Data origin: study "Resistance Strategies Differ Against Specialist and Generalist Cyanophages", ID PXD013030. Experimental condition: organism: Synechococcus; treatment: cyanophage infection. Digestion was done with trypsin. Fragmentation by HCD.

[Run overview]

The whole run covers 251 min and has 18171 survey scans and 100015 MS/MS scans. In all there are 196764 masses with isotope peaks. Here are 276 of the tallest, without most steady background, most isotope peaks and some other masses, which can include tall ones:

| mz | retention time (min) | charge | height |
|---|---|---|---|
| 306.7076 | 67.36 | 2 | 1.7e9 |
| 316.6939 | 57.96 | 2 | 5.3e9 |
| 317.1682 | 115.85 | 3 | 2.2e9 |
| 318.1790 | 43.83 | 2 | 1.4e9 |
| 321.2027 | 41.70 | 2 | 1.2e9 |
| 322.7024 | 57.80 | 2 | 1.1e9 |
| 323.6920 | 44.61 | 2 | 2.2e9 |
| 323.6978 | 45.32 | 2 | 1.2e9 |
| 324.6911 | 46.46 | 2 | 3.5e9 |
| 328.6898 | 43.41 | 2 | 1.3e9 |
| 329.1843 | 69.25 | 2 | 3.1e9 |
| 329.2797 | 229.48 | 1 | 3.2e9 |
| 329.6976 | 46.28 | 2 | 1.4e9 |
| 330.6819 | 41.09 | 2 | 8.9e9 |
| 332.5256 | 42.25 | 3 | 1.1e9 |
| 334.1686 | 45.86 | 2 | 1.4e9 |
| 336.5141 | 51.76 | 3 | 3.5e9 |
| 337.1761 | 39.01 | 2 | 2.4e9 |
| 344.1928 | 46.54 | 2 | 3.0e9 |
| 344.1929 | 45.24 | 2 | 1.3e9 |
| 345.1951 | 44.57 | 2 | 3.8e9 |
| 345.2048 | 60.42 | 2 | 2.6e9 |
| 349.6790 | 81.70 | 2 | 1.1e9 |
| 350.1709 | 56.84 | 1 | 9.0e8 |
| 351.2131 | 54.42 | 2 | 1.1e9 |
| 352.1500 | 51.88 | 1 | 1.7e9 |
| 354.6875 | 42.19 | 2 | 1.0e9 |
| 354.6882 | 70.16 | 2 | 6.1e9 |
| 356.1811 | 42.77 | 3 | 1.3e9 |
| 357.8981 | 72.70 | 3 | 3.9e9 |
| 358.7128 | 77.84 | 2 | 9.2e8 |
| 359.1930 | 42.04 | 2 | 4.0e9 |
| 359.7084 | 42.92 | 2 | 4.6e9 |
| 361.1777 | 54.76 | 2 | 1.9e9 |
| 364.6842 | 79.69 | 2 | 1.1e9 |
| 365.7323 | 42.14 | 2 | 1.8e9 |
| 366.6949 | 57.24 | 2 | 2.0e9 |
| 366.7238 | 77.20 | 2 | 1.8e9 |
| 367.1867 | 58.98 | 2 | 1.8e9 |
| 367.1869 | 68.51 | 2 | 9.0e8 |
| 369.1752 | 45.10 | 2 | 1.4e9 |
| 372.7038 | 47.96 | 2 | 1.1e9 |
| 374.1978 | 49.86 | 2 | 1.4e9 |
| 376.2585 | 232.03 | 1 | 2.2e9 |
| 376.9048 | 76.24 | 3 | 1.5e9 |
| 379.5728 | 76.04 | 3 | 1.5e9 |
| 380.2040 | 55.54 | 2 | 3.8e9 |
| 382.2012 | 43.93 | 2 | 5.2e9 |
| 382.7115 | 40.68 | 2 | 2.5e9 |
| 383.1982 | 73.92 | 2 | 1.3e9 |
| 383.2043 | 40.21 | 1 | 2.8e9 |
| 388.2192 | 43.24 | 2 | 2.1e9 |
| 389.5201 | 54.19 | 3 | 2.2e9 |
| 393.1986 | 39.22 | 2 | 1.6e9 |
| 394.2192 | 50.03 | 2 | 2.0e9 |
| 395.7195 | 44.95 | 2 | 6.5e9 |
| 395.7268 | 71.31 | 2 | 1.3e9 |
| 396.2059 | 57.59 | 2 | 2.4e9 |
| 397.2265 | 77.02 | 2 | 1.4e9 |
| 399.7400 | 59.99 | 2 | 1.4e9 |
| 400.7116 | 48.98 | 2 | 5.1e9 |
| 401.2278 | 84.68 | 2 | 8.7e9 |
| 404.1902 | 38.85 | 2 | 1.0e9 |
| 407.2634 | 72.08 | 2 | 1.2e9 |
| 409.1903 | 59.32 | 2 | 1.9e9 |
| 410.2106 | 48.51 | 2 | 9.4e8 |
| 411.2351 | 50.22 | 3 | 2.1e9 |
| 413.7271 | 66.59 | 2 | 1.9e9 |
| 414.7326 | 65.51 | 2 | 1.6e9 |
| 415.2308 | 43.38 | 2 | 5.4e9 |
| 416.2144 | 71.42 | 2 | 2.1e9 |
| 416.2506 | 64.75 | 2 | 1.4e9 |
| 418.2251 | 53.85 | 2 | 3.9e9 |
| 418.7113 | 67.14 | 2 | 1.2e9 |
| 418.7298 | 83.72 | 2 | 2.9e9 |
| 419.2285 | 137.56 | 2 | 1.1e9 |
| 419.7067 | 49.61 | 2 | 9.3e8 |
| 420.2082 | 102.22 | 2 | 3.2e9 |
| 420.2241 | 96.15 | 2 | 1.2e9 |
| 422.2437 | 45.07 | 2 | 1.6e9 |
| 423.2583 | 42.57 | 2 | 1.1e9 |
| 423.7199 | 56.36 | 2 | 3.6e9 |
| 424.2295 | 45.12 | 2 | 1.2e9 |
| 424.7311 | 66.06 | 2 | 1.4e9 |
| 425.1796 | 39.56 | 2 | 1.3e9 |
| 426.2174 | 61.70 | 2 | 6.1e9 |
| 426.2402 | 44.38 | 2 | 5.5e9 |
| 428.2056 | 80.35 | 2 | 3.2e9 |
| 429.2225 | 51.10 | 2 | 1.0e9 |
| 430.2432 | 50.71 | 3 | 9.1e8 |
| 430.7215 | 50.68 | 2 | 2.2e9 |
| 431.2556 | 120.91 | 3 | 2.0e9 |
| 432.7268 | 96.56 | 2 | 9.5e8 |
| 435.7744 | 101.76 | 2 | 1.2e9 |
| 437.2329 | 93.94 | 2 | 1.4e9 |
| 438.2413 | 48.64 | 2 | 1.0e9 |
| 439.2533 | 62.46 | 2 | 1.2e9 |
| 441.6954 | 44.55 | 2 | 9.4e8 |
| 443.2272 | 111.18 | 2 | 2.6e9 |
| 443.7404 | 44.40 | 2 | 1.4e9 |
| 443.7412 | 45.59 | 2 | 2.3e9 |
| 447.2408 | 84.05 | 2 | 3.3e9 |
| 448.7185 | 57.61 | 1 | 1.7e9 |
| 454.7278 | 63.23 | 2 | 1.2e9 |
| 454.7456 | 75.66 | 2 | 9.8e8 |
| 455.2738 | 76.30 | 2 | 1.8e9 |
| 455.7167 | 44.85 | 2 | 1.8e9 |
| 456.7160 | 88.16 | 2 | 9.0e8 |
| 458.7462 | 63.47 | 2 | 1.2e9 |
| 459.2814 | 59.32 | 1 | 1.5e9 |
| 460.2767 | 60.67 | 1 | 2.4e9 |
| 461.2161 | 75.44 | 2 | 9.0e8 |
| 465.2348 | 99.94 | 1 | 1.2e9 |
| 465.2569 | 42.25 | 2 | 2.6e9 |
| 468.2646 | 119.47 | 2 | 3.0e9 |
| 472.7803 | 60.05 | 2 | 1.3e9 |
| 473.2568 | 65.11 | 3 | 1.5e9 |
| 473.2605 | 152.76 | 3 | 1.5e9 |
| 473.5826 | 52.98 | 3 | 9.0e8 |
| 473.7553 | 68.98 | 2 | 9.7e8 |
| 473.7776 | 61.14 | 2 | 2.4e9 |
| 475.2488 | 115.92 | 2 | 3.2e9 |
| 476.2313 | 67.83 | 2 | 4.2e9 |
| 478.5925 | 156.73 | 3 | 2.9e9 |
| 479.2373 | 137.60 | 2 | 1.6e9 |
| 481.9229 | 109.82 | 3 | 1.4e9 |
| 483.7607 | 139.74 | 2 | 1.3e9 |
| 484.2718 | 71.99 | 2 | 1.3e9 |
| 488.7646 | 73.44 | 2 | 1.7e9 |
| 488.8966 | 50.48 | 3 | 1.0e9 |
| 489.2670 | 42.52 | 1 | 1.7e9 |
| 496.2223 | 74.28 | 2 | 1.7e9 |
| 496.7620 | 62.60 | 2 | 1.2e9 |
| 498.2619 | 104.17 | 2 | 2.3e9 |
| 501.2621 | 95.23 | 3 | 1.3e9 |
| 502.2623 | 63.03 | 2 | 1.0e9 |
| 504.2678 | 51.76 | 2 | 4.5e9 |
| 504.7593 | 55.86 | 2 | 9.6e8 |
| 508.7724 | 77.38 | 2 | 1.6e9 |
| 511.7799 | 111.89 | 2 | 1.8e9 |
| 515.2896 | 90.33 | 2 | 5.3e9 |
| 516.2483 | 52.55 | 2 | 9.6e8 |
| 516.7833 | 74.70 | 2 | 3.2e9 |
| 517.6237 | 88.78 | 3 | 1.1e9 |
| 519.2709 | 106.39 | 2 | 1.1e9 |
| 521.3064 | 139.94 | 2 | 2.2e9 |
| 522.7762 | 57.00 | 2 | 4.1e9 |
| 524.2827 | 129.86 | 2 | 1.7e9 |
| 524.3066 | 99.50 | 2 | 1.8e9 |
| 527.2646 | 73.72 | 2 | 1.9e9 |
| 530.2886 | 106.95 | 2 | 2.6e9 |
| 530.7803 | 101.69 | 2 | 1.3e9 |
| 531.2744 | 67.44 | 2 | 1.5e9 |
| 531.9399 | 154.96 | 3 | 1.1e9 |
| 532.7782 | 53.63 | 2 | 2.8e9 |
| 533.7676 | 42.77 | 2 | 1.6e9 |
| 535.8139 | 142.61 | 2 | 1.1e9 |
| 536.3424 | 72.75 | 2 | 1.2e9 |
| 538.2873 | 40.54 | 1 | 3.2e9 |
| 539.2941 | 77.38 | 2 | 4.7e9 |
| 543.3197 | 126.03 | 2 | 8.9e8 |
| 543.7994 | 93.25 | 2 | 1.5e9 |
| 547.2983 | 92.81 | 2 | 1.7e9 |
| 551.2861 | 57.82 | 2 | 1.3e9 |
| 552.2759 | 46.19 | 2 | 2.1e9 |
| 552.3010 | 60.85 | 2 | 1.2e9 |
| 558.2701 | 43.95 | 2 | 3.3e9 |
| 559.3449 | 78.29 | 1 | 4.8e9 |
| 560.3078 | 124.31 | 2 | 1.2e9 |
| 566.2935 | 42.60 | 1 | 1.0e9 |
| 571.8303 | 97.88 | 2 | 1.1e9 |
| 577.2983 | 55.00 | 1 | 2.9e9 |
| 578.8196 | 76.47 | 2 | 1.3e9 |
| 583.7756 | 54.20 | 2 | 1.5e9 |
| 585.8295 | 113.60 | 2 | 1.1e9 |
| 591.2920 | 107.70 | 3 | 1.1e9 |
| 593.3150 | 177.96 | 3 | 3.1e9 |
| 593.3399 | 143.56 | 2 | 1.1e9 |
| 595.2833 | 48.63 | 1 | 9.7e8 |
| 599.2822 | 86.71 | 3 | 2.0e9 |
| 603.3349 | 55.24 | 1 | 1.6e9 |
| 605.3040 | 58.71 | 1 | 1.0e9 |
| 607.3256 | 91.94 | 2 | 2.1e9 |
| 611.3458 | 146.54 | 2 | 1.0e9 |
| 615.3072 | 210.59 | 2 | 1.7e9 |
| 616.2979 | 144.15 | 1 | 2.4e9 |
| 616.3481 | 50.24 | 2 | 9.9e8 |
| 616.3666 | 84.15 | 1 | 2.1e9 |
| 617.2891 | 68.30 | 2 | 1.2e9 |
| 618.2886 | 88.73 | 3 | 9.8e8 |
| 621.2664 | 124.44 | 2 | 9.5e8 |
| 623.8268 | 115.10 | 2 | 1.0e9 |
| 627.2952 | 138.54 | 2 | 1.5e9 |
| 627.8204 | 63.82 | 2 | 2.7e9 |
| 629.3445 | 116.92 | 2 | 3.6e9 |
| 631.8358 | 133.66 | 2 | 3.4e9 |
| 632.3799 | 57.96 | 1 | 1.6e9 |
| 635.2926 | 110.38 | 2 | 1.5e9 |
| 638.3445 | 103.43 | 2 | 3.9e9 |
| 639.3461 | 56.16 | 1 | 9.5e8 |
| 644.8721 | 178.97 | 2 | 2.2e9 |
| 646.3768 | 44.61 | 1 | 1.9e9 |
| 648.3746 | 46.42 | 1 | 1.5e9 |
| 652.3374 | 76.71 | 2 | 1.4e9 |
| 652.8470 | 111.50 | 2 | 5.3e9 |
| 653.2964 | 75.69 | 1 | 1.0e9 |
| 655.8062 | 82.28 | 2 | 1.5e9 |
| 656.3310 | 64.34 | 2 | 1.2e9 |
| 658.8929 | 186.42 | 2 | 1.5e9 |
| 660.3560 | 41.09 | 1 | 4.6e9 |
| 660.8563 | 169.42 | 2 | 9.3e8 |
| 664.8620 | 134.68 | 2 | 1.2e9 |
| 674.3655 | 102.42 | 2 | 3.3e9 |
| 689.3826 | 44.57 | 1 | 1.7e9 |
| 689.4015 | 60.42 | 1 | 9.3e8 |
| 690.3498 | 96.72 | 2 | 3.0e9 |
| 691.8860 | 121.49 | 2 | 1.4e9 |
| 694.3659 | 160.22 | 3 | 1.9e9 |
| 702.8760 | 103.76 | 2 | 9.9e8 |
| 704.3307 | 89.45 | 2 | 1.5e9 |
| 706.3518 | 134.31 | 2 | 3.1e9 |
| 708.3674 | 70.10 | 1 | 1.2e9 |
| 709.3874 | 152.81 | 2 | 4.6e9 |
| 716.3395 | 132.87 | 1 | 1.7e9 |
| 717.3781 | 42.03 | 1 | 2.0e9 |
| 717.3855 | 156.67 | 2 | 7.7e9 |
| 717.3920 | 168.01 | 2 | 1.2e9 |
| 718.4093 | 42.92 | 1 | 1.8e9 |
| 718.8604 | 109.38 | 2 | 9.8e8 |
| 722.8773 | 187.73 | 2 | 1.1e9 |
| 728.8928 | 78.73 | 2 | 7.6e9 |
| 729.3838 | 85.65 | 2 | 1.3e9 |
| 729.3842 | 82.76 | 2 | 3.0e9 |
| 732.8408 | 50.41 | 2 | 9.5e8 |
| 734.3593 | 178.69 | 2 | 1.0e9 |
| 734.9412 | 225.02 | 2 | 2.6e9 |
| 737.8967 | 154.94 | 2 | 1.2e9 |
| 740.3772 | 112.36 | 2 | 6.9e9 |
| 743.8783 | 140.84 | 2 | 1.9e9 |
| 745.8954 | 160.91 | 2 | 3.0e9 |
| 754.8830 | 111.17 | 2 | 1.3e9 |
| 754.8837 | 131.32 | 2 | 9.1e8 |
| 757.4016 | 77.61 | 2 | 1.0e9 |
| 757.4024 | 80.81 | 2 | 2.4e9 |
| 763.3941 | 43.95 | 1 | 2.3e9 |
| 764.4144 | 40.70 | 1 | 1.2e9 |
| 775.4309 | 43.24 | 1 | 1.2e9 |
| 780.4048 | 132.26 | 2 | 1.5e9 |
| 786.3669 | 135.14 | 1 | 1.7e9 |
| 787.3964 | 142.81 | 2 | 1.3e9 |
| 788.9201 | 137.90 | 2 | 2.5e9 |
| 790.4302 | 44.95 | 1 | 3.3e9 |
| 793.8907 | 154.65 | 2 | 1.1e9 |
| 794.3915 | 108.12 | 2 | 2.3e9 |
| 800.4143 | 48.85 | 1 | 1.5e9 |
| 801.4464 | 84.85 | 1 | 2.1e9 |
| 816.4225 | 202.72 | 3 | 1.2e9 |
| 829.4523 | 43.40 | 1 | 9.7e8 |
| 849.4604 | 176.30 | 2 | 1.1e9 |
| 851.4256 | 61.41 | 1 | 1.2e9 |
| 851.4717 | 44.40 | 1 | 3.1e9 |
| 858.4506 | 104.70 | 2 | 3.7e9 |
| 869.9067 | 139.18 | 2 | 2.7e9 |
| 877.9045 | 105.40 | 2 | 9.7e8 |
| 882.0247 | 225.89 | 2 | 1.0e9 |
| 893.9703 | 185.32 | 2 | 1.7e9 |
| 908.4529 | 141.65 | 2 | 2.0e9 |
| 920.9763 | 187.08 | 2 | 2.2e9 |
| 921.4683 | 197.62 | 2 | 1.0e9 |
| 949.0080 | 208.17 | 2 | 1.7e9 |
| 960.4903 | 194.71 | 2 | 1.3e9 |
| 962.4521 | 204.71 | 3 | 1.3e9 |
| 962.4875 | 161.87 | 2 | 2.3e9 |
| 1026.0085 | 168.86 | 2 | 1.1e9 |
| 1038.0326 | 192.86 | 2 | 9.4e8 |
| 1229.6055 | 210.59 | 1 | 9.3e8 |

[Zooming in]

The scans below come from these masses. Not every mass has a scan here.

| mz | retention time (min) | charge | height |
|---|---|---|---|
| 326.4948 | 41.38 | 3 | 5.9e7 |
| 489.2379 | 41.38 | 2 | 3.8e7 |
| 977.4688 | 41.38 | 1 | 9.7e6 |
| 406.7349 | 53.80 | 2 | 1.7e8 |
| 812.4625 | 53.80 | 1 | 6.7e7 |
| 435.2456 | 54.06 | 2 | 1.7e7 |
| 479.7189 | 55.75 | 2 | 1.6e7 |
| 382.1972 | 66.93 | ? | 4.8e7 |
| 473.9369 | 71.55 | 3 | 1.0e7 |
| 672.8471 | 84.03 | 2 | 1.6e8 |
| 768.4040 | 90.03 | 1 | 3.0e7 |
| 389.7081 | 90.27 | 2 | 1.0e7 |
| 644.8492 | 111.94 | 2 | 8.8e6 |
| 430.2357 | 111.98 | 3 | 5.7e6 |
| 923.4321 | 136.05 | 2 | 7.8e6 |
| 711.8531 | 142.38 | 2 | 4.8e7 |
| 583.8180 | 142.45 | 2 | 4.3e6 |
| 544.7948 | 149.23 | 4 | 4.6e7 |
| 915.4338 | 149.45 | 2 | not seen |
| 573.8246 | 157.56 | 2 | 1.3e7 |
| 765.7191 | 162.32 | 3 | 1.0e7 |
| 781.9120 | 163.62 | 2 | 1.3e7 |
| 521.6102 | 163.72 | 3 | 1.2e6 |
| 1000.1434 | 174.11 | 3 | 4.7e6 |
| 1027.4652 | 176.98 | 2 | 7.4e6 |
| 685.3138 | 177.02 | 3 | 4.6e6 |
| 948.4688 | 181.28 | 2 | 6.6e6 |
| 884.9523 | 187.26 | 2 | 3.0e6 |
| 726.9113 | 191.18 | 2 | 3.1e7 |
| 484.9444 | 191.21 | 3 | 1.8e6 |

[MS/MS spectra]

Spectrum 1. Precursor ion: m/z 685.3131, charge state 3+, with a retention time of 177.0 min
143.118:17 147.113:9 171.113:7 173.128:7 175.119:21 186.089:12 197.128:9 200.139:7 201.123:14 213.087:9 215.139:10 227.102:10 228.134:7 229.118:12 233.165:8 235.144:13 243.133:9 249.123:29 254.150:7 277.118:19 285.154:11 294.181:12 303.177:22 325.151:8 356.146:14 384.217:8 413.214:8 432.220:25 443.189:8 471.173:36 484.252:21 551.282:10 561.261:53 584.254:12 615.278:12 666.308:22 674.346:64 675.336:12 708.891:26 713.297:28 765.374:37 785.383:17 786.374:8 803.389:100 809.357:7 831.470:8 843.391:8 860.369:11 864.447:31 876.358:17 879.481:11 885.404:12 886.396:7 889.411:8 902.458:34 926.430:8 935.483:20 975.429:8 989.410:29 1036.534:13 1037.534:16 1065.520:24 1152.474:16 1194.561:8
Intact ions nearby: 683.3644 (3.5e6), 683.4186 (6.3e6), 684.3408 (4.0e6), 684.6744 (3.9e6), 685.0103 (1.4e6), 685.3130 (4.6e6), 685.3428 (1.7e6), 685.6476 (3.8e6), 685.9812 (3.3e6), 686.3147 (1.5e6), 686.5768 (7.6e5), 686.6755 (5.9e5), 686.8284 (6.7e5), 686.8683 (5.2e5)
Fragment annotation:
y1 +R 175.119
y2 +Q 303.177
y3 +E 432.220
y4 +E 561.261
y5 +L 674.346
y6 +E 803.389
y7 +V 902.458
y8 +Y 1065.520
y9 +E 1194.561
y14++ 889.411
b2 +FE 277.118
b7 860.369
b8 +E 989.410
b9 +Y 1152.474
y6-H2O 785.383
a2 249.123
int DL-CO 201.123
int LE-CO 215.139
int EP 227.102
int DL 229.118
int LE 243.133
int EPE 356.146
int PEED 471.173
int PEEDL 584.254
int PEEDLE 713.297
Suggested sequence: FEPEEDLEYVELEEQR
Reliability: 0.99

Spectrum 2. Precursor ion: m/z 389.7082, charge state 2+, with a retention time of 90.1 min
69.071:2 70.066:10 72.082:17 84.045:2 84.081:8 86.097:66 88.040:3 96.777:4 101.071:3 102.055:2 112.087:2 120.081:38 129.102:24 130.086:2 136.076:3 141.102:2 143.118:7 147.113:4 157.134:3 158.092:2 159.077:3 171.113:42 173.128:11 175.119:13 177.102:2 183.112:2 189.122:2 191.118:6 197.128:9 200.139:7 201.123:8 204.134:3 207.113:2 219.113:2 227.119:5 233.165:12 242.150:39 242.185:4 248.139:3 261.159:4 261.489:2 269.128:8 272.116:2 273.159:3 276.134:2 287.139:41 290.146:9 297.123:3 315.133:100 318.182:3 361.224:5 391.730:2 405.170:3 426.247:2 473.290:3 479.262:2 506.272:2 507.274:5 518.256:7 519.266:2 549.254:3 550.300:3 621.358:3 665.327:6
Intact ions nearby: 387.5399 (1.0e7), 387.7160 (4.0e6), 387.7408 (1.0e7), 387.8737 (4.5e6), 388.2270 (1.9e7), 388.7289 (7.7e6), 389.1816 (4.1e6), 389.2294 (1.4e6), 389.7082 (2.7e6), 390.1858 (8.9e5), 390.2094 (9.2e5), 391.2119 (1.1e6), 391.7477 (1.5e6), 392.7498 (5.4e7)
Fragment annotation:
y1 +K 147.113
y2 +G 204.134
y3 +G 261.159
y5 +AF 479.262
y7 +GE 665.327
b2 +IG 171.113
b5 +EAF 518.256
y1-H2O 129.102
y1-NH3 130.086
a2 143.118
int AFG 276.134
immonium E-H2O 84.045
immonium K-NH3 84.081
immonium L/I 86.097
immonium E 102.055
immonium F 120.081
Suggested sequence: IGEAFGGK
Reliability: 0.75

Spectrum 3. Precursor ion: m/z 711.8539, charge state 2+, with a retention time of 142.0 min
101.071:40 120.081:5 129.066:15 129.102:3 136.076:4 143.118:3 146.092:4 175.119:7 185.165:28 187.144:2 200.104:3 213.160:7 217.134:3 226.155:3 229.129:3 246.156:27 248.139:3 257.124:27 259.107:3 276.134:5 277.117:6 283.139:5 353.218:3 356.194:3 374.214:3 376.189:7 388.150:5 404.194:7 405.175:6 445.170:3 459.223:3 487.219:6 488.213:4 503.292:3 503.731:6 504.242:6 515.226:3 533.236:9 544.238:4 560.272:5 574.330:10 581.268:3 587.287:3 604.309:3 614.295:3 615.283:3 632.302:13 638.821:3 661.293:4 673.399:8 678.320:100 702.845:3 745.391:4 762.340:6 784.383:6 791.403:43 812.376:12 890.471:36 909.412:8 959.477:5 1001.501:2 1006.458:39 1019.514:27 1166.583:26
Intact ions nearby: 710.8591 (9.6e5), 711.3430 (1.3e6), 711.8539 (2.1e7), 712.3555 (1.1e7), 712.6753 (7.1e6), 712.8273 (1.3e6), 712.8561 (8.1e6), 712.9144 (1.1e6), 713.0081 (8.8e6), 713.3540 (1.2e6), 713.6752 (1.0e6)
Fragment annotation:
y1 +R 175.119
y2 +A 246.156
y5 +YGD 581.268
y6 +P 678.320
y7 +I 791.403
y8 +V 890.471
y9 +E 1019.514
y10 +F 1166.583
b2 +GA 129.066
b3 +Q 257.124
b4 +F 404.194
b5 +E 533.236
b6 +V 632.302
b7 +I 745.391
y6-NH3 661.293
y9-H2O 1001.501
y11-H2O++ 638.821
b5-H2O 515.226
b6-H2O 614.295
a2 101.071
a3 229.129
a6 604.309
p-H2O++ 702.845
int VI-CO 185.165
int AQ 200.104
int VI 213.160
int QF-CO 248.139
int FE-H2O 259.107
int QF 276.134
int FE 277.117
int FEV 376.189
int QFE 405.175
int QFEV 504.242
immonium F 120.081
immonium Y 136.076
Suggested sequence: GAQFEVIPYGDAR
Reliability: 0.99

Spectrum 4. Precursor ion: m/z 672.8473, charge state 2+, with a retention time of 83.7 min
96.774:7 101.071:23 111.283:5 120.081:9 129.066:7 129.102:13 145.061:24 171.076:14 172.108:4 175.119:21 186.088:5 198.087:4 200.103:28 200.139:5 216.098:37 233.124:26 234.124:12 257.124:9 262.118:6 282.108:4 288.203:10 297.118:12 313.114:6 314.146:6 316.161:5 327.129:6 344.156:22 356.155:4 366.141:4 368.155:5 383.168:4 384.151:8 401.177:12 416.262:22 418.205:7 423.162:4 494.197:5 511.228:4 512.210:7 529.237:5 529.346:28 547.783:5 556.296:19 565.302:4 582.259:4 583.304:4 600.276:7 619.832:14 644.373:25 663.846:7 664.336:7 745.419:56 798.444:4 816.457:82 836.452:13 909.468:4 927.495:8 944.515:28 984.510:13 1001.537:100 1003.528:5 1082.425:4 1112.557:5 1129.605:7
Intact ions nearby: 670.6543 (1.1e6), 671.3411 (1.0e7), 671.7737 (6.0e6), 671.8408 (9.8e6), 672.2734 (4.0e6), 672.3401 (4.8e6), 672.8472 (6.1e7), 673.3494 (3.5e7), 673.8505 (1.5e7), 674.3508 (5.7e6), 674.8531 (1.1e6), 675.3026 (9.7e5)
Fragment annotation:
y1 +R 175.119
y2 +I 288.203
y3 +Q 416.262
y4 +I 529.346
y5 +D 644.373
y6 +T 745.419
y7 +A 816.457
y8 +Q 944.515
y9 +G 1001.537
y10 +Q 1129.605
y10++ 565.302
b2 +SG 145.061
b3 +A 216.098
b4 +Q 344.156
b5 +G 401.177
b6 +Q 529.237
b7 +A 600.276
y7-H2O 798.444
y8-NH3 927.495
y9-NH3 984.510
y10-H2O++ 556.296
b3-H2O 198.087
b4-NH3 327.129
b5-H2O 383.168
b5-NH3 384.151
b6-H2O 511.228
b6-NH3 512.210
b7-H2O 582.259
a4 316.161
p-H2O++ 663.846
p-NH3++ 664.336
int GA 129.066
int AQ-CO 172.108
int QG 186.088
int AQ 200.103
int GAQ 257.124
int QGQ 314.146
immonium Q 101.071
Suggested sequence: SGAQGQATDIQIR
Reliability: 0.99

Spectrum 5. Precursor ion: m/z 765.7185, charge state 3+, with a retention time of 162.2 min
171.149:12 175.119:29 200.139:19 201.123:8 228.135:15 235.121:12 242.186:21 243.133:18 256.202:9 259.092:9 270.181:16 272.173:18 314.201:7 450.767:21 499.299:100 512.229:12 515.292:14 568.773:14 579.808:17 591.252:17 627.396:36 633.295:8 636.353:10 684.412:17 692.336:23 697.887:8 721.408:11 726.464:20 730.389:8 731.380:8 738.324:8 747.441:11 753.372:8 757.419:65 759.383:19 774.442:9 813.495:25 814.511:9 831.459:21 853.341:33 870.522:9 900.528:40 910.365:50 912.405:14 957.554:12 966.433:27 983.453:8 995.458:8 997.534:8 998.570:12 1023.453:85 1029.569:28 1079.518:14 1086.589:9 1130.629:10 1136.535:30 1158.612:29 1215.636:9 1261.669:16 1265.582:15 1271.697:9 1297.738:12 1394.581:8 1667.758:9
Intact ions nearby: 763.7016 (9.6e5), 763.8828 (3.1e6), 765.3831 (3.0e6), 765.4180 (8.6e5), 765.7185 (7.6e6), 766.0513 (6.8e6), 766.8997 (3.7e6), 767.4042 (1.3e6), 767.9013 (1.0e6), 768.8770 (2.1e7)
Fragment annotation: nothing assigned
Suggested sequence: not identified

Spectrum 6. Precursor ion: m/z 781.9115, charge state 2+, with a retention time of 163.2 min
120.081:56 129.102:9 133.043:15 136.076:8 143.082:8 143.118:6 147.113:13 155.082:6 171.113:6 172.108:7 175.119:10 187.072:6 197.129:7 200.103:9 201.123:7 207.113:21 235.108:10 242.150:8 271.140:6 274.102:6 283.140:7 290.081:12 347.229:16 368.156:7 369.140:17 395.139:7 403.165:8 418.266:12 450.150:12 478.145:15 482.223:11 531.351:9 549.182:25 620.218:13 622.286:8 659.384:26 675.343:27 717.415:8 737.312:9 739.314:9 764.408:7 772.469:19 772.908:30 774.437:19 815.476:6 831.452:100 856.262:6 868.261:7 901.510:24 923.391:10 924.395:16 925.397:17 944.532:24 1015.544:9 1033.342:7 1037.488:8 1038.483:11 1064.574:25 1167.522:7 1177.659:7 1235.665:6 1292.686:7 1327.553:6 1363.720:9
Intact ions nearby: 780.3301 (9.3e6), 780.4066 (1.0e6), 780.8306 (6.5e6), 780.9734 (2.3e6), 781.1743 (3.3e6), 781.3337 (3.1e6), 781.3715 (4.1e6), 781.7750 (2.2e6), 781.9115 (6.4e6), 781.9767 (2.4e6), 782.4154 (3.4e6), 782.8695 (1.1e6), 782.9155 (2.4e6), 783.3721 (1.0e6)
Fragment annotation:
y1 +R 175.119
y6 659.384
y7 +L 772.469
y8 +E 901.510
y9 +Y 1064.574
y10 +L 1177.659
y11 +D 1292.686
y12 +A 1363.720
b2 +QA 200.103
b3 +A 271.140
b4-H2O 368.156
b4-NH3 369.140
b5-NH3 482.223
a2 172.108
p-H2O++ 772.908
immonium Y 136.076
Suggested sequence: QAADLYELGSVQLR
Reliability: 0.99
Probably mixed in: SFC[Carbamidomethyl]ELWDSGEMAK, 2+, precursor 780.33. Ions: y1 147.113, b2 235.108, b3 395.139, y6 622.286, y7 737.312, y8 923.391

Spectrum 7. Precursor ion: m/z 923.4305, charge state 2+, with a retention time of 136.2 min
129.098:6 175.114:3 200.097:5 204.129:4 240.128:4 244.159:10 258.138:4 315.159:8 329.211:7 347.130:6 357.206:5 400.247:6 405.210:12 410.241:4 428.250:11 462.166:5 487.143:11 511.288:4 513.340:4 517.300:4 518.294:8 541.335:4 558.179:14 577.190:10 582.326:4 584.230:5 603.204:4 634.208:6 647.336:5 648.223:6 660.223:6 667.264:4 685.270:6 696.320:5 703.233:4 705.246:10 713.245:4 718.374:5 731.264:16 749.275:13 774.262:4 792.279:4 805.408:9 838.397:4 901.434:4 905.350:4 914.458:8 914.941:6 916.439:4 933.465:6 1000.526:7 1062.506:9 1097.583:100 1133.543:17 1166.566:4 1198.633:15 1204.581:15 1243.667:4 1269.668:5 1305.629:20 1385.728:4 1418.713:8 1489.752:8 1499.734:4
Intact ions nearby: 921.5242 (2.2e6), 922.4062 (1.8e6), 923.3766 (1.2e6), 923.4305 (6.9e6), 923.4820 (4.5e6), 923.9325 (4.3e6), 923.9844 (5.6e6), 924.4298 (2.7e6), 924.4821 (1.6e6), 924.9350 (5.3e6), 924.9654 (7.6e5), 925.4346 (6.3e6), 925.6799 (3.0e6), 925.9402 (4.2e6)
Fragment annotation:
y5 517.300
y10 1000.526
y11 +P 1097.583
y12 +T 1198.633
y13 +A 1269.668
y15 +DD 1499.734
b5 462.166
b6 +D 577.190
b7 +A 648.223
b8 +T 749.275
b7-CH4SO 584.230
b8-H2O 731.264
Suggested sequence: AGAM[Oxidation]DDATPPSDAIDAALK
Reliability: 0.90

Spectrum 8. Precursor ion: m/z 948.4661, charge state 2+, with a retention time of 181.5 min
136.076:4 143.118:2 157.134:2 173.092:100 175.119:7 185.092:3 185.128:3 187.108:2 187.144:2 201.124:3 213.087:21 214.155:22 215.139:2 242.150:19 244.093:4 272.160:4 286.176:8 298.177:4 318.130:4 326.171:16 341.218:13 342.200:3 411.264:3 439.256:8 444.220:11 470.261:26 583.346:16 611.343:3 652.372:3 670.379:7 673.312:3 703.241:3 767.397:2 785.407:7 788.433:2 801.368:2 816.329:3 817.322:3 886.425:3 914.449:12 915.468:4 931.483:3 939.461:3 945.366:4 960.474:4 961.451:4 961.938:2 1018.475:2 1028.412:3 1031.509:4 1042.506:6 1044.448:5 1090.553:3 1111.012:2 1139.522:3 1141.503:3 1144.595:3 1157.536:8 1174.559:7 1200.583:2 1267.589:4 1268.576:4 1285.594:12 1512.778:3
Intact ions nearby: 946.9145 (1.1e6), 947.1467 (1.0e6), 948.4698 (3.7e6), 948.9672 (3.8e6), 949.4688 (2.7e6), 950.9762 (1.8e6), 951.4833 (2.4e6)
Fragment annotation:
y2 +PG 173.092
y3 +L 286.176
y6 +PDL 611.343
b2 +[Carbamidomethyl]-AI 242.150
b3 +V 341.218
b4 +E 470.261
b5 +L 583.346
b6 +S 670.379
b7 +D 785.407
b8 +E 914.449
b9 +Q 1042.506
b10 +D 1157.536
b11 +Q 1285.594
b6-H2O 652.372
b7-H2O 767.397
b10-H2O 1139.522
b11-H2O 1267.589
b11-NH3 1268.576
a2 214.155
p-H2O++ 939.461
int PD-CO 185.092
int LS 201.124
int PD 213.087
int QD 244.093
int PDL 326.171
int IVE 342.200
int PDLL 439.256
Suggested sequence: [Carbamidomethyl]-AIVELSDEQDQPDLLPG
Reliability: 0.75

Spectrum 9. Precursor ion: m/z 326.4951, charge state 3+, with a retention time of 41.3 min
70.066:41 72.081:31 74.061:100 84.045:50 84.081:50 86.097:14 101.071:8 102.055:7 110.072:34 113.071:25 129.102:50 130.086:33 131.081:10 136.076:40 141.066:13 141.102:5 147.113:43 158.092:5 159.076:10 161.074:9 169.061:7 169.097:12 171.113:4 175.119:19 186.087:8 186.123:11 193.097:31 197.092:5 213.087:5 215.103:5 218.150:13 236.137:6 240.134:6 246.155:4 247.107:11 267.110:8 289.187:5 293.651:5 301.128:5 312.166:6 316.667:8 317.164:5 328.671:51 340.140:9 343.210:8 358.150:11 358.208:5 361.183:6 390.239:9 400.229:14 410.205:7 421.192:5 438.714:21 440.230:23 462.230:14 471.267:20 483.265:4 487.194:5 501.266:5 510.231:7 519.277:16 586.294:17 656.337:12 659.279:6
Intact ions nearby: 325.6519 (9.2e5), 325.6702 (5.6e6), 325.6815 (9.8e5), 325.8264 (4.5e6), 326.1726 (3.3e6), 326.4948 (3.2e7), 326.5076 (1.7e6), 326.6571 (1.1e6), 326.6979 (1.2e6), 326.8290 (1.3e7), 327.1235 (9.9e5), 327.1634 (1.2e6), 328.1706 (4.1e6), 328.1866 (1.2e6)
Fragment annotation:
y1 +K 147.113
y1++ 74.061
y2 +A 218.150
y3 +A 289.187
y4 +T 390.239
y5 +E 519.277
y6 +H 656.337
y6++ 328.671
y7++ +Y 410.205
y8++ +G 438.714
b2 +TG 159.076
y1-H2O 129.102
y1-NH3 130.086
y5-H2O 501.266
b2-H2O 141.066
a2 131.081
int HE 267.110
int YH 301.128
int GYH 358.150
int GYHE 487.194
immonium E-H2O 84.045
immonium K-NH3 84.081
immonium E 102.055
immonium H 110.072
immonium Y 136.076
Suggested sequence: TGYHETAAK
Reliability: 0.99

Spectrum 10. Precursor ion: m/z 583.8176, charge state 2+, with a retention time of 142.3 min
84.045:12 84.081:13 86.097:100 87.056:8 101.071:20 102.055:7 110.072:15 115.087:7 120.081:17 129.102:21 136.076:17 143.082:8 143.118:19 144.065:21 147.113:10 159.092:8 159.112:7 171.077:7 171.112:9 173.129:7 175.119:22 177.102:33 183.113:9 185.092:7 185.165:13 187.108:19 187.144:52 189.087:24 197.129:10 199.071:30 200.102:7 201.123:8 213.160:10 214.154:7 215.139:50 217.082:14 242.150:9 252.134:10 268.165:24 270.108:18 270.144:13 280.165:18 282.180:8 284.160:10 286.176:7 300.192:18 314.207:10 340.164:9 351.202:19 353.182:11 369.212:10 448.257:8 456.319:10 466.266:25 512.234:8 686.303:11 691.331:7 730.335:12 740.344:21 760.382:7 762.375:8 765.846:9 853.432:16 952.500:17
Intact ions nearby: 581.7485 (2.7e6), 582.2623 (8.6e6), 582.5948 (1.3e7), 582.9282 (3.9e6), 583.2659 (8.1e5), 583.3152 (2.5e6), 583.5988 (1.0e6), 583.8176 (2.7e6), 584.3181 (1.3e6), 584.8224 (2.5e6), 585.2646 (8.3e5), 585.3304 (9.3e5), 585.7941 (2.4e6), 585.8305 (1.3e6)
Fragment annotation:
y1 +K 147.113
y6 740.344
y7 +I 853.432
y8 +V 952.500
b2 +TL 215.139
b3 +V 314.207
y1-H2O 129.102
b2-H2O 197.129
a2 187.144
immonium K-NH3 84.081
immonium L/I 86.097
immonium Y 136.076
Suggested sequence: TLVIYDDLSK
Reliability: 0.70

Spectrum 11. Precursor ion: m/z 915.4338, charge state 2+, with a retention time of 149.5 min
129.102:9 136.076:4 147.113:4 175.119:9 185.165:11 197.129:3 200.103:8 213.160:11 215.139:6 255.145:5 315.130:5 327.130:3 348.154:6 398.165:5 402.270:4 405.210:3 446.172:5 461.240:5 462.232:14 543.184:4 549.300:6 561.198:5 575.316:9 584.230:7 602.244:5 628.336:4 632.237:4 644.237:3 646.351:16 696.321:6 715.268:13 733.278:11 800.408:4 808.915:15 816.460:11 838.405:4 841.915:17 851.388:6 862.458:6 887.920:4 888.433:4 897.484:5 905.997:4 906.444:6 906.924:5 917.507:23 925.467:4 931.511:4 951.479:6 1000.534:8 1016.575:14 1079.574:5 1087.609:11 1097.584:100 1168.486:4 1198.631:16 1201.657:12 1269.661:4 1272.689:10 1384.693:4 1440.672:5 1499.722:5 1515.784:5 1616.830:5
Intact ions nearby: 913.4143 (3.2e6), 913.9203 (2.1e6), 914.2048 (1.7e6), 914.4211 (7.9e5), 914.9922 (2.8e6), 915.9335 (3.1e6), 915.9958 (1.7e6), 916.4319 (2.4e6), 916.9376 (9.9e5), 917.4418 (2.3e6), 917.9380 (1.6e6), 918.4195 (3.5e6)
Against scan 7, this peptide measures about 15.99 Da lighter. The peaks in common include that scan's y10, y11, y12, y13 and y15. Shifted by that mass: scan 7's b5 to 446.172, b6 to 561.198, b7 to 632.237, b8 to 733.278.
Fragment annotation:
y1 +K 147.113
y4 +AAL 402.270
y8 816.460
y10 +PS 1000.534
y11 +P 1097.584
y11++ 549.300
y12 +T 1198.631
y13 +A 1269.661
y14 +D 1384.693
y15 +D 1499.722
y17++ +AM 851.388
b3 +AGA 200.103
b5 +MD 446.172
b6 +D 561.198
b7 +A 632.237
b8 +T 733.278
y1-H2O 129.102
y11-H2O 1079.574
b6-H2O 543.184
b8-H2O 715.268
p-H2O++ 906.444
p-NH3++ 906.924
Suggested sequence: AGAMDDATPPSDAIDAALK
Reliability: 0.99

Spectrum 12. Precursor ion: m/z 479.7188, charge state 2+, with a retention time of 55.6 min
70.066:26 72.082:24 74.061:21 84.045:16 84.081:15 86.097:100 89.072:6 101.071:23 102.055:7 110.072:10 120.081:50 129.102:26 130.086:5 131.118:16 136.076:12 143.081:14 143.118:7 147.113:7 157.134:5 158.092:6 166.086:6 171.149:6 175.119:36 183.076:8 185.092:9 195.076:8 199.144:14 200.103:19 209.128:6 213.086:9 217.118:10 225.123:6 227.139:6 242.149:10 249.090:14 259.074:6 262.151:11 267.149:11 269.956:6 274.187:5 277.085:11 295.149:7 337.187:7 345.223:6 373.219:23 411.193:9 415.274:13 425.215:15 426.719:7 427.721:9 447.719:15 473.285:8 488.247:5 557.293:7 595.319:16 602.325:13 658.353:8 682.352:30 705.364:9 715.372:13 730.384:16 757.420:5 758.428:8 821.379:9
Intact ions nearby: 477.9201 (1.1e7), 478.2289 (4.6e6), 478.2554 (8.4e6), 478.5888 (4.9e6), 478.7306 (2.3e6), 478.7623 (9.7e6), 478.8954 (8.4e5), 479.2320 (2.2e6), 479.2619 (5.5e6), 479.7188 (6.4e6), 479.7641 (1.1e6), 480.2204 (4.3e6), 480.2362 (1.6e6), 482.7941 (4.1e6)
Fragment annotation:
y1 +R 175.119
y2 +S 262.151
y3 +Y 425.215
y5 +GL 595.319
y6 +S 682.352
b2 +M[Oxidation]E 277.085
y1-NH3 158.092
b2-CH4SO 213.086
b2-H2O 259.074
a2 249.090
p-CH4SO++ 447.719
immonium E-H2O 84.045
immonium L/I 86.097
immonium E 102.055
immonium Y 136.076
Suggested sequence: M[Oxidation]ESGLYSR
Reliability: 0.99

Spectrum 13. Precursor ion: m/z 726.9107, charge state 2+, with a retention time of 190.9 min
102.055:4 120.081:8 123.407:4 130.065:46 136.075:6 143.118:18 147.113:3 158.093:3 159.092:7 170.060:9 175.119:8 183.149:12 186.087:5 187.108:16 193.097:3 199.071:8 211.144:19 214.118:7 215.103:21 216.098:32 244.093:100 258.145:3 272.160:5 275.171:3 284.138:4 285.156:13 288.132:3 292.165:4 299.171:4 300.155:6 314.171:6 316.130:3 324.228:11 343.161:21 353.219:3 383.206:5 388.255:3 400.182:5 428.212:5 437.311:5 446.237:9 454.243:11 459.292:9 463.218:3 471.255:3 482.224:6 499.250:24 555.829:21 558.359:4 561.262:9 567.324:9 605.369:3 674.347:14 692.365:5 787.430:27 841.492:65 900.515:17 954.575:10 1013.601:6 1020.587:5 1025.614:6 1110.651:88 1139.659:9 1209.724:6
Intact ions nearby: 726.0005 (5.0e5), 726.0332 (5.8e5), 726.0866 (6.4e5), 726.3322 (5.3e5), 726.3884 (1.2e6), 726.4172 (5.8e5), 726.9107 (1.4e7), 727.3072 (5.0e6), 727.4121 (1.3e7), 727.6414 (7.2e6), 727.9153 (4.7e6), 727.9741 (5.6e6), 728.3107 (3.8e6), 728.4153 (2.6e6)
Fragment annotation:
y1 +K 147.113
y2 +Q 275.171
y3 +I 388.255
y4 +A 459.292
y5 +V 558.359
y7 +PW 841.492
y8 +I 954.575
y9 +A 1025.614
y10 +N 1139.659
b2 +DV 215.103
b3 +V 314.171
b4 +N 428.212
b5 +A 499.250
y2-NH3 258.145
b5-NH3 482.224
b7-NH3 692.365
a2 187.108
a5 471.255
int VNA 285.156
int NAI 299.171
int PWV 383.206
int PWVA 454.243
int PWVAI 567.324
immonium W 159.092
Suggested sequence: DVVNAIPWVAIQK
Reliability: 0.90

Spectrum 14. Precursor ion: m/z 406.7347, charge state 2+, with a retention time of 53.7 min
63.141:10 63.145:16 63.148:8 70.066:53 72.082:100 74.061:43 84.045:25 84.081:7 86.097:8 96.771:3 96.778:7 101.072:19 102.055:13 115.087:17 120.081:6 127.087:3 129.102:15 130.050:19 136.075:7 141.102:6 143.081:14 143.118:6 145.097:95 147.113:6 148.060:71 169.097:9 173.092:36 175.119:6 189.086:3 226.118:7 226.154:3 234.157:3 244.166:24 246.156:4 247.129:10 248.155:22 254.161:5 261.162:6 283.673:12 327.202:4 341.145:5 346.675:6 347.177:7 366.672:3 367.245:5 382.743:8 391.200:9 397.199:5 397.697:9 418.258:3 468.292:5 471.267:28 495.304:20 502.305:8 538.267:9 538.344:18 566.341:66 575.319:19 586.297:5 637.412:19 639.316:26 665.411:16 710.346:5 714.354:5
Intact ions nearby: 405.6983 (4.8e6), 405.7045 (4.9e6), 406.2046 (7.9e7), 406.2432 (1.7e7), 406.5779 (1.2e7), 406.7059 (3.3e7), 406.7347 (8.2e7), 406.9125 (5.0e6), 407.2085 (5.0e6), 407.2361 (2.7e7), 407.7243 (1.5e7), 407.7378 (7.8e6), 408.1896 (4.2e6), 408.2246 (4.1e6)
Fragment annotation:
y1 +E 148.060
y2 +V 247.129
b2 +RP 254.161
b3 +I 367.245
b4 +Q 495.304
b4++ 248.155
b5 +A 566.341
b5++ 283.673
b6 +V 665.411
y1-H2O 130.050
a5 538.344
a6 637.412
immonium P 70.066
immonium V 72.082
immonium E-H2O 84.045
immonium L/I 86.097
immonium Q 101.072
immonium E 102.055
Suggested sequence: RPIQAVE
Reliability: 0.90

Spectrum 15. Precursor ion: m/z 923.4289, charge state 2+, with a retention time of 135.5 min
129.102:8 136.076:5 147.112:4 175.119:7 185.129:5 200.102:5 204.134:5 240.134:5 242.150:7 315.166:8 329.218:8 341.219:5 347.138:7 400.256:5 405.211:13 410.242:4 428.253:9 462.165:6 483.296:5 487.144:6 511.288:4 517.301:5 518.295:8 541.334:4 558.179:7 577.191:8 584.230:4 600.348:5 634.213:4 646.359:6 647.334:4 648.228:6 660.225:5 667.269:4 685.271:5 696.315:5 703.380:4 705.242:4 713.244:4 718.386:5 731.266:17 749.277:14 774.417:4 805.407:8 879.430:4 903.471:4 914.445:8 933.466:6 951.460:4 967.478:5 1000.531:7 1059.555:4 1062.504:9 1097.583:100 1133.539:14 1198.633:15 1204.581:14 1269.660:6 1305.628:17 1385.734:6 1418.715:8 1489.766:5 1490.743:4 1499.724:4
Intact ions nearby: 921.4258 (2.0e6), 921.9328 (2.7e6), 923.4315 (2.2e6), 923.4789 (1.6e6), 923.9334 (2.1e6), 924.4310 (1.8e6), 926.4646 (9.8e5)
Same precursor as scan 7. Shared peaks include that scan's b7, b8, y5, y10, y11, y12, y13 and y15.
Fragment annotation:
y1 +K 147.112
y5 517.301
y9 903.471
y10 +P 1000.531
y11 +P 1097.583
y12 +T 1198.633
y13 +A 1269.660
y15 +DD 1499.724
b3 +AGA 200.102
b4 +M[Oxidation] 347.138
b5 +D 462.165
b6 +D 577.191
b7 +A 648.228
b8 +T 749.277
y1-H2O 129.102
b7-CH4SO 584.230
b8-H2O 731.266
int AI 185.129
Suggested sequence: AGAM[Oxidation]DDATPPSDAIDAALK
Reliability: 0.99

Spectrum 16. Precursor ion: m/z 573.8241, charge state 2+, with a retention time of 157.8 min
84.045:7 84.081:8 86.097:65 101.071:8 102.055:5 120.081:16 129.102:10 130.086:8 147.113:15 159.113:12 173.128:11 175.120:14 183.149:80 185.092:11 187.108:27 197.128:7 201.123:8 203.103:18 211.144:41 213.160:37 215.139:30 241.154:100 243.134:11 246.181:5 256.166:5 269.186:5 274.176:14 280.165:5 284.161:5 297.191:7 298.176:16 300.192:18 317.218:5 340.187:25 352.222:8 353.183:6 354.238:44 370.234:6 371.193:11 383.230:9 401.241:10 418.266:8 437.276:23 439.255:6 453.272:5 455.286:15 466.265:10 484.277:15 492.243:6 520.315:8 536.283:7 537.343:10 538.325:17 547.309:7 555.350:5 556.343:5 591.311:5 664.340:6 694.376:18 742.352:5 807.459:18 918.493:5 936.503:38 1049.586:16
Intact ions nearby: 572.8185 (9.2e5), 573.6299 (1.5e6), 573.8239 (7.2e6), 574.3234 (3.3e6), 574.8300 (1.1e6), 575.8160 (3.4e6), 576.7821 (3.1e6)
Fragment annotation:
y1 +K 147.113
y2 +V 246.181
y3 +A 317.218
y4 +T 418.266
y5 +E 547.309
y6 +F 694.376
y7 +L 807.459
y8 +E 936.503
y9 +L 1049.586
b2 +PL 211.144
b3 +E 340.187
b4 +L 453.272
y1-H2O 129.102
y1-NH3 130.086
y3-NH3 300.192
y4-NH3 401.241
y8-H2O 918.493
a2 183.149
immonium E-H2O 84.045
immonium K-NH3 84.081
immonium L/I 86.097
immonium E 102.055
immonium F 120.081
Suggested sequence: PLELFETAVK
Reliability: 0.99

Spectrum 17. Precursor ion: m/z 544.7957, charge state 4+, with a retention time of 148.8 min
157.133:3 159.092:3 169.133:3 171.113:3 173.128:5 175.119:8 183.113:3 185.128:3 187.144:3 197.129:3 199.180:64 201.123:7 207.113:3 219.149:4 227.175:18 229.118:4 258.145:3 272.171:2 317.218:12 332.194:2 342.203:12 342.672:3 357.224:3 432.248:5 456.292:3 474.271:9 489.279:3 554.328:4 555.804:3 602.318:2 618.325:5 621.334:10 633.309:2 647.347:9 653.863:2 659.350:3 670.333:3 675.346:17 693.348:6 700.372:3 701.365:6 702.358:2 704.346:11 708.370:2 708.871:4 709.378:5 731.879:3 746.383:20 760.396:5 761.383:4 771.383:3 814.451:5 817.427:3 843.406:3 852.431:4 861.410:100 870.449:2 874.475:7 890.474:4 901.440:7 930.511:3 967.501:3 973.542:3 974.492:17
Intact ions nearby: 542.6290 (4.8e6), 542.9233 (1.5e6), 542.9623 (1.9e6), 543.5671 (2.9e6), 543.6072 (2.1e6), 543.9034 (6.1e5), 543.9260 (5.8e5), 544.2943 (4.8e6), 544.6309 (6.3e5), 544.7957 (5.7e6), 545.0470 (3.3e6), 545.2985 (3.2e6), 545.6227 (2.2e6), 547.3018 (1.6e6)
Fragment annotation:
y1 +R 175.119
y5 489.279
y7 +TG 647.347
y9 +NI 874.475
y10 +V 973.542
y11++ +H 555.804
y13++ +PV 653.863
y18+++ 659.350
b2 +VT 201.123
b4 +VR 456.292
b7 +W[Oxidation]PD 870.449
b8 +P 967.501
b10++ +VH 602.318
b12++ +VN 708.871
y3-H2O 357.224
b2-H2O 183.113
b7-H2O 852.431
a2 173.128
immonium W 159.092
b12++ isotope 709.378
Suggested sequence: VTVRW[Oxidation]PDPVHVNITGGGVTR
Reliability: 0.55
Lower-ranked matches: VTVRWP[Oxidation]DPVHVNITGGGVTR 0.15
Positional isomers that this scan does not fully resolve.

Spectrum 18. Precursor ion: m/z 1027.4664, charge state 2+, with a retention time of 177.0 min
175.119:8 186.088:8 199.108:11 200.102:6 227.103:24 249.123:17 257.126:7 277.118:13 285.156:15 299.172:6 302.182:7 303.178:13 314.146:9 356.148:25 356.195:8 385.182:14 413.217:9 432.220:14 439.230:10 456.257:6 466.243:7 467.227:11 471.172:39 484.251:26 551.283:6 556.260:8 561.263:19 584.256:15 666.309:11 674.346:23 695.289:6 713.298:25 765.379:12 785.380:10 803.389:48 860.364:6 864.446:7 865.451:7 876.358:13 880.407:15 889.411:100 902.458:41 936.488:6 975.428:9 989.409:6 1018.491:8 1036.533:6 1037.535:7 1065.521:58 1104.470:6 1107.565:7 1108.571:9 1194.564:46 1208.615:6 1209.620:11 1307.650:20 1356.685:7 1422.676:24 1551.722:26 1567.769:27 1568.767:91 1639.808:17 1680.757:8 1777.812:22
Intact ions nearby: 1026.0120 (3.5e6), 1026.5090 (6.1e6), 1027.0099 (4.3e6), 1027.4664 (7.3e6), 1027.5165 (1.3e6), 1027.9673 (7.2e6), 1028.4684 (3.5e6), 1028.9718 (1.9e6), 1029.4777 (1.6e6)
Same neutral mass as scan 1, at another charge and at about the same time. Recurring here: scan 1's y3, y4, y5, y6, y7, y8, y9 and y14++.
Fragment annotation:
y1 +R 175.119
y2 +Q 303.178
y3 +E 432.220
y4 +E 561.263
y5 +L 674.346
y6 +E 803.389
y7 +V 902.458
y8 +Y 1065.521
y9 +E 1194.564
y10 +L 1307.650
y11 +D 1422.676
y12 +E 1551.722
y13 +E 1680.757
y14 +P 1777.812
y14++ 889.411
b2 +FE 277.118
b7 860.364
b8 +E 989.409
y6-H2O 785.380
y14-H2O++ 880.407
a2 249.123
int EP-CO 199.108
int EP 227.103
int EPE 356.148
int PEED 471.172
int PEEDL 584.256
int PEEDLE 713.298
Suggested sequence: FEPEEDLEYVELEEQR
Reliability: 0.99
Probably mixed in: VGQQAPDFTATAVVDQEFK, 2+, precursor 1026.01. Ions: b3 285.156, b4 413.217, b5 484.251, y4 551.283, y5 666.309, y6 765.379, y7 864.446, y9 1036.533, y10 1107.565, y11 1208.615, y14 1567.769

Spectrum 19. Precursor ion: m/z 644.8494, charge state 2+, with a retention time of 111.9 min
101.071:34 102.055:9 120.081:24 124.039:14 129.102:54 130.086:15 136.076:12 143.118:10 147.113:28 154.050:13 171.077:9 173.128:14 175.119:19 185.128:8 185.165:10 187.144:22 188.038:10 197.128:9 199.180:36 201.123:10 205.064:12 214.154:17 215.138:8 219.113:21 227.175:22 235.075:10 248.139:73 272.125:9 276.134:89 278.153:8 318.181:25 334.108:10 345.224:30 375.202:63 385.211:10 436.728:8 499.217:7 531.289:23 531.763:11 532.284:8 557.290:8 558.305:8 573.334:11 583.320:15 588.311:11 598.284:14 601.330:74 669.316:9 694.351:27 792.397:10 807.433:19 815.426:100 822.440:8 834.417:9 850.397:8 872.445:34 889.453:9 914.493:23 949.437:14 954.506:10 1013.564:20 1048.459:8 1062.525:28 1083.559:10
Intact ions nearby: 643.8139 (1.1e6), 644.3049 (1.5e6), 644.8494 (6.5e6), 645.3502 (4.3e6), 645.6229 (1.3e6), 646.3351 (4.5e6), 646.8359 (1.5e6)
Fragment annotation:
y1 +K 147.113
y2 +M 278.153
y7 834.417
y8 +D 949.437
y9 +L 1062.525
y9++ 531.763
y10++ +L 588.311
b2 +IL 227.175
y1-H2O 129.102
y1-NH3 130.086
a2 199.180
immonium E 102.055
Suggested sequence: ILLDDGRVEMK
Reliability: 0.90

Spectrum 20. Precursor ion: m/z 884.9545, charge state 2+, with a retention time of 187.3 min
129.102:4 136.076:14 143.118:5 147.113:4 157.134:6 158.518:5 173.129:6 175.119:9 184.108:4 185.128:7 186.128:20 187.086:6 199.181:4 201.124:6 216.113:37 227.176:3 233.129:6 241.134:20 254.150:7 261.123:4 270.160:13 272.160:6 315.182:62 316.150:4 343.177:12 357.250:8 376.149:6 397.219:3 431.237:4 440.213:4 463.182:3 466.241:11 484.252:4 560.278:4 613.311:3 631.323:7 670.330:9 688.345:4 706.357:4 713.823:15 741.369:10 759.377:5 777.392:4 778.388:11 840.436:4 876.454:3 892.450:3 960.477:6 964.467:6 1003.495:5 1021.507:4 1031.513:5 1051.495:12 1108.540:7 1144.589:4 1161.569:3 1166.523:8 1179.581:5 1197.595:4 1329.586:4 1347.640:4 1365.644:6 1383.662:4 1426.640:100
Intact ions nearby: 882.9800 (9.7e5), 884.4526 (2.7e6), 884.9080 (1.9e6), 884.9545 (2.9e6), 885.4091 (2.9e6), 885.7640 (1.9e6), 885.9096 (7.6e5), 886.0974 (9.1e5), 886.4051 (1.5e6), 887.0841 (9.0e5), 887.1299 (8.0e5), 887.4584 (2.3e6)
Fragment annotation:
y1 +R 175.119
y3 +YQ 466.241
y4 +F 613.311
y5 +G 670.330
y6 +A 741.369
b2 +LI 227.176
a2 199.181
immonium Y 136.076
Suggested sequence: LIAEREEWAGFYQR via the M+1 peak
Reliability: 0.65
Lower-ranked matches: KM[Oxidation]AETSLVASEQRFR 0.10
More than one sequence is compatible with the scan.

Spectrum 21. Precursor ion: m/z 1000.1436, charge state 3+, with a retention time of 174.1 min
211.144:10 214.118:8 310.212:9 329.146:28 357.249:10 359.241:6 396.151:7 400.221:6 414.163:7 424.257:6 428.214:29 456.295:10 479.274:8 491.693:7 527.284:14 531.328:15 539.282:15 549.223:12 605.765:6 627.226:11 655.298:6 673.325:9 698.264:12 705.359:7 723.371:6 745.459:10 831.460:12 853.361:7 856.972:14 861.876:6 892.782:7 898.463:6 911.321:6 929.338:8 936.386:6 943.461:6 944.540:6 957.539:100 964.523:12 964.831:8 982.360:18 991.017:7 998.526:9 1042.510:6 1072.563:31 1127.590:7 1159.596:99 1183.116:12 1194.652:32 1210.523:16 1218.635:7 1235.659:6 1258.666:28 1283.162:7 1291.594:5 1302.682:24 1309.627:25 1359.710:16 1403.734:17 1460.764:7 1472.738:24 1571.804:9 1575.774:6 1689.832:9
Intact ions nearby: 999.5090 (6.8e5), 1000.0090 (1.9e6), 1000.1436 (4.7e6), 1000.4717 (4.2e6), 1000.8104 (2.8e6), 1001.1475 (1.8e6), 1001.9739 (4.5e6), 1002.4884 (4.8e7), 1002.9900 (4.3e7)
Fragment annotation:
y3 +AIR 359.241
y5 +AT 531.328
y7 +TI 745.459
y9 +PD 957.539
y9++ 479.274
y10 +D 1072.563
y11 +S 1159.596
y12 +V 1258.666
y13 +T 1359.710
y14 +T 1460.764
y15 +D 1575.774
y16 +N 1689.832
b5 627.226
b6 +A 698.264
b12 1210.523
y19-H2O++ 991.017
b10-CH4SO 936.386
b13-H2O 1291.594
int PL 211.144
int VN 214.118
int PLV 310.212
int VND 329.146
int PLVN 424.257
int PLVND 539.282
Suggested sequence: M[Oxidation]M[Oxidation]GFQASGSAPLVNDTTVSDPDTIATAIR
Reliability: 0.99

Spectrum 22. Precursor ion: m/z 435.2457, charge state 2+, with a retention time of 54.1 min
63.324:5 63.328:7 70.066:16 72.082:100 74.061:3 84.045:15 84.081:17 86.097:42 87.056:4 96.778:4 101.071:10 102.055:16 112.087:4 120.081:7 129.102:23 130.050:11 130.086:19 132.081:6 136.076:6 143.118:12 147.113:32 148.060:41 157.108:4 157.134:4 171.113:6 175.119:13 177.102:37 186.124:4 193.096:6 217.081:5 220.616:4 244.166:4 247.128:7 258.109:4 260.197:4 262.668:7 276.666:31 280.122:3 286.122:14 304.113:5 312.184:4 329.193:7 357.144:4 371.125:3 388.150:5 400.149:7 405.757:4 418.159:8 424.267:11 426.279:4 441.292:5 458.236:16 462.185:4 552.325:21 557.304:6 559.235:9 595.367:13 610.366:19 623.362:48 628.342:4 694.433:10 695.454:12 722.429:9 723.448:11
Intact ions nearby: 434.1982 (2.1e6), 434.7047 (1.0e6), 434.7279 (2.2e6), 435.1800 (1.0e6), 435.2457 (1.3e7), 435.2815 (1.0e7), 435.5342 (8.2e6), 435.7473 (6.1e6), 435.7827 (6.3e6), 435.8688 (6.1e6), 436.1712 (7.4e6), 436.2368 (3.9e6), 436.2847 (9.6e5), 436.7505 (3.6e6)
Fragment annotation: nothing assigned
Suggested sequence: no peptide assigned

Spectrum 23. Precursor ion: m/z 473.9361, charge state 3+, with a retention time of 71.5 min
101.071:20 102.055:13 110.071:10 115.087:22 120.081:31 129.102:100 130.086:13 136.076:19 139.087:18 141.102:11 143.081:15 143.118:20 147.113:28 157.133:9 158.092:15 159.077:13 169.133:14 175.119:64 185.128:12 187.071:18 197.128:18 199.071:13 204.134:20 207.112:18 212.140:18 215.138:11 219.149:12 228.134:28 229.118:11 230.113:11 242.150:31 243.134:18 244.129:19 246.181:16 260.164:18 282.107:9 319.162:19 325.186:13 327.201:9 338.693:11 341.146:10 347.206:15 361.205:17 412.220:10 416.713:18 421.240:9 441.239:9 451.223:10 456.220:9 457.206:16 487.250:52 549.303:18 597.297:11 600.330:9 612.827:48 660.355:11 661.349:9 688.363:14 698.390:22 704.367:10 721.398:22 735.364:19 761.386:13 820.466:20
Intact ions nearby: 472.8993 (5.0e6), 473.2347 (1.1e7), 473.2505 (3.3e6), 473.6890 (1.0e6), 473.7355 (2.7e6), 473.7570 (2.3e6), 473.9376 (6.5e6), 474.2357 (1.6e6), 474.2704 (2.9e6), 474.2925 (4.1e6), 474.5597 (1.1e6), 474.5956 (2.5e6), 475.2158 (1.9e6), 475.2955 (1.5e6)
Fragment annotation:
y1 +K 147.113
y2 +G 204.134
y3 +N[Deamidated] 319.162
y5 +PA 487.250
y5++ 244.129
y6 +I 600.330
b6 721.398
b6++ 361.205
b7 +V 820.466
y1-H2O 129.102
y1-NH3 130.086
b6-NH3 704.367
immonium E 102.055
immonium H 110.071
Suggested sequence: KHLNEVVIPAN[Deamidated]GK
Reliability: 0.98

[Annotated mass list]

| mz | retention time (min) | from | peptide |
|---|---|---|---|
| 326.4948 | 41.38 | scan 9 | TGYHETAAK |
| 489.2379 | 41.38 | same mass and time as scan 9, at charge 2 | TGYHETAAK |
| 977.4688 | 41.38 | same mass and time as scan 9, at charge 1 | TGYHETAAK |
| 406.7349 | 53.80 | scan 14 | RPIQAVE |
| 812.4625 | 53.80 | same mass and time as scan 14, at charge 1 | RPIQAVE |
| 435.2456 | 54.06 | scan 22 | unknown |
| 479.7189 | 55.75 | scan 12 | M[Oxidation]ESGLYSR |
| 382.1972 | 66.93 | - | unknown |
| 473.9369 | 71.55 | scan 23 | KHLNEVVIPAN[Deamidated]GK |
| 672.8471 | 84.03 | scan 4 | SGAQGQATDIQIR |
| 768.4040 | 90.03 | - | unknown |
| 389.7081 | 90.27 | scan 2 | IGEAFGGK (uncertain) |
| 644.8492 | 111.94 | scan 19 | ILLDDGRVEMK |
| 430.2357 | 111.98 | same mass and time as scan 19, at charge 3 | ILLDDGRVEMK |
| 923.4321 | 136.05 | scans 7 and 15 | AGAM[Oxidation]DDATPPSDAIDAALK |
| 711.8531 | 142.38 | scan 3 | GAQFEVIPYGDAR |
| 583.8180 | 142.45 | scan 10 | TLVIYDDLSK (uncertain) |
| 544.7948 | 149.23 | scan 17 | VTVRW[Oxidation]PDPVHVNITGGGVTR (uncertain) |
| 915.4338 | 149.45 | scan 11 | AGAMDDATPPSDAIDAALK |
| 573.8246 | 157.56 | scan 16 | PLELFETAVK |
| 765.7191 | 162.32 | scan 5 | unknown |
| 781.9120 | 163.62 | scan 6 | QAADLYELGSVQLR |
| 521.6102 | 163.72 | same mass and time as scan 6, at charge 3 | QAADLYELGSVQLR |
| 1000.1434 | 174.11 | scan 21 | M[Oxidation]M[Oxidation]GFQASGSAPLVNDTTVSDPDTIATAIR |
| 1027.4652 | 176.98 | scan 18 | FEPEEDLEYVELEEQR |
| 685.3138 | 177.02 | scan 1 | FEPEEDLEYVELEEQR |
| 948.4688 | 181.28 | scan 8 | [Carbamidomethyl]-AIVELSDEQDQPDLLPG (uncertain) |
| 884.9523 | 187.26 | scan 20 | LIAEREEWAGFYQR via the M+1 peak (uncertain) |
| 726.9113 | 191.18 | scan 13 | DVVNAIPWVAIQK |
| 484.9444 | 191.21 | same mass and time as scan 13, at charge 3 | DVVNAIPWVAIQK |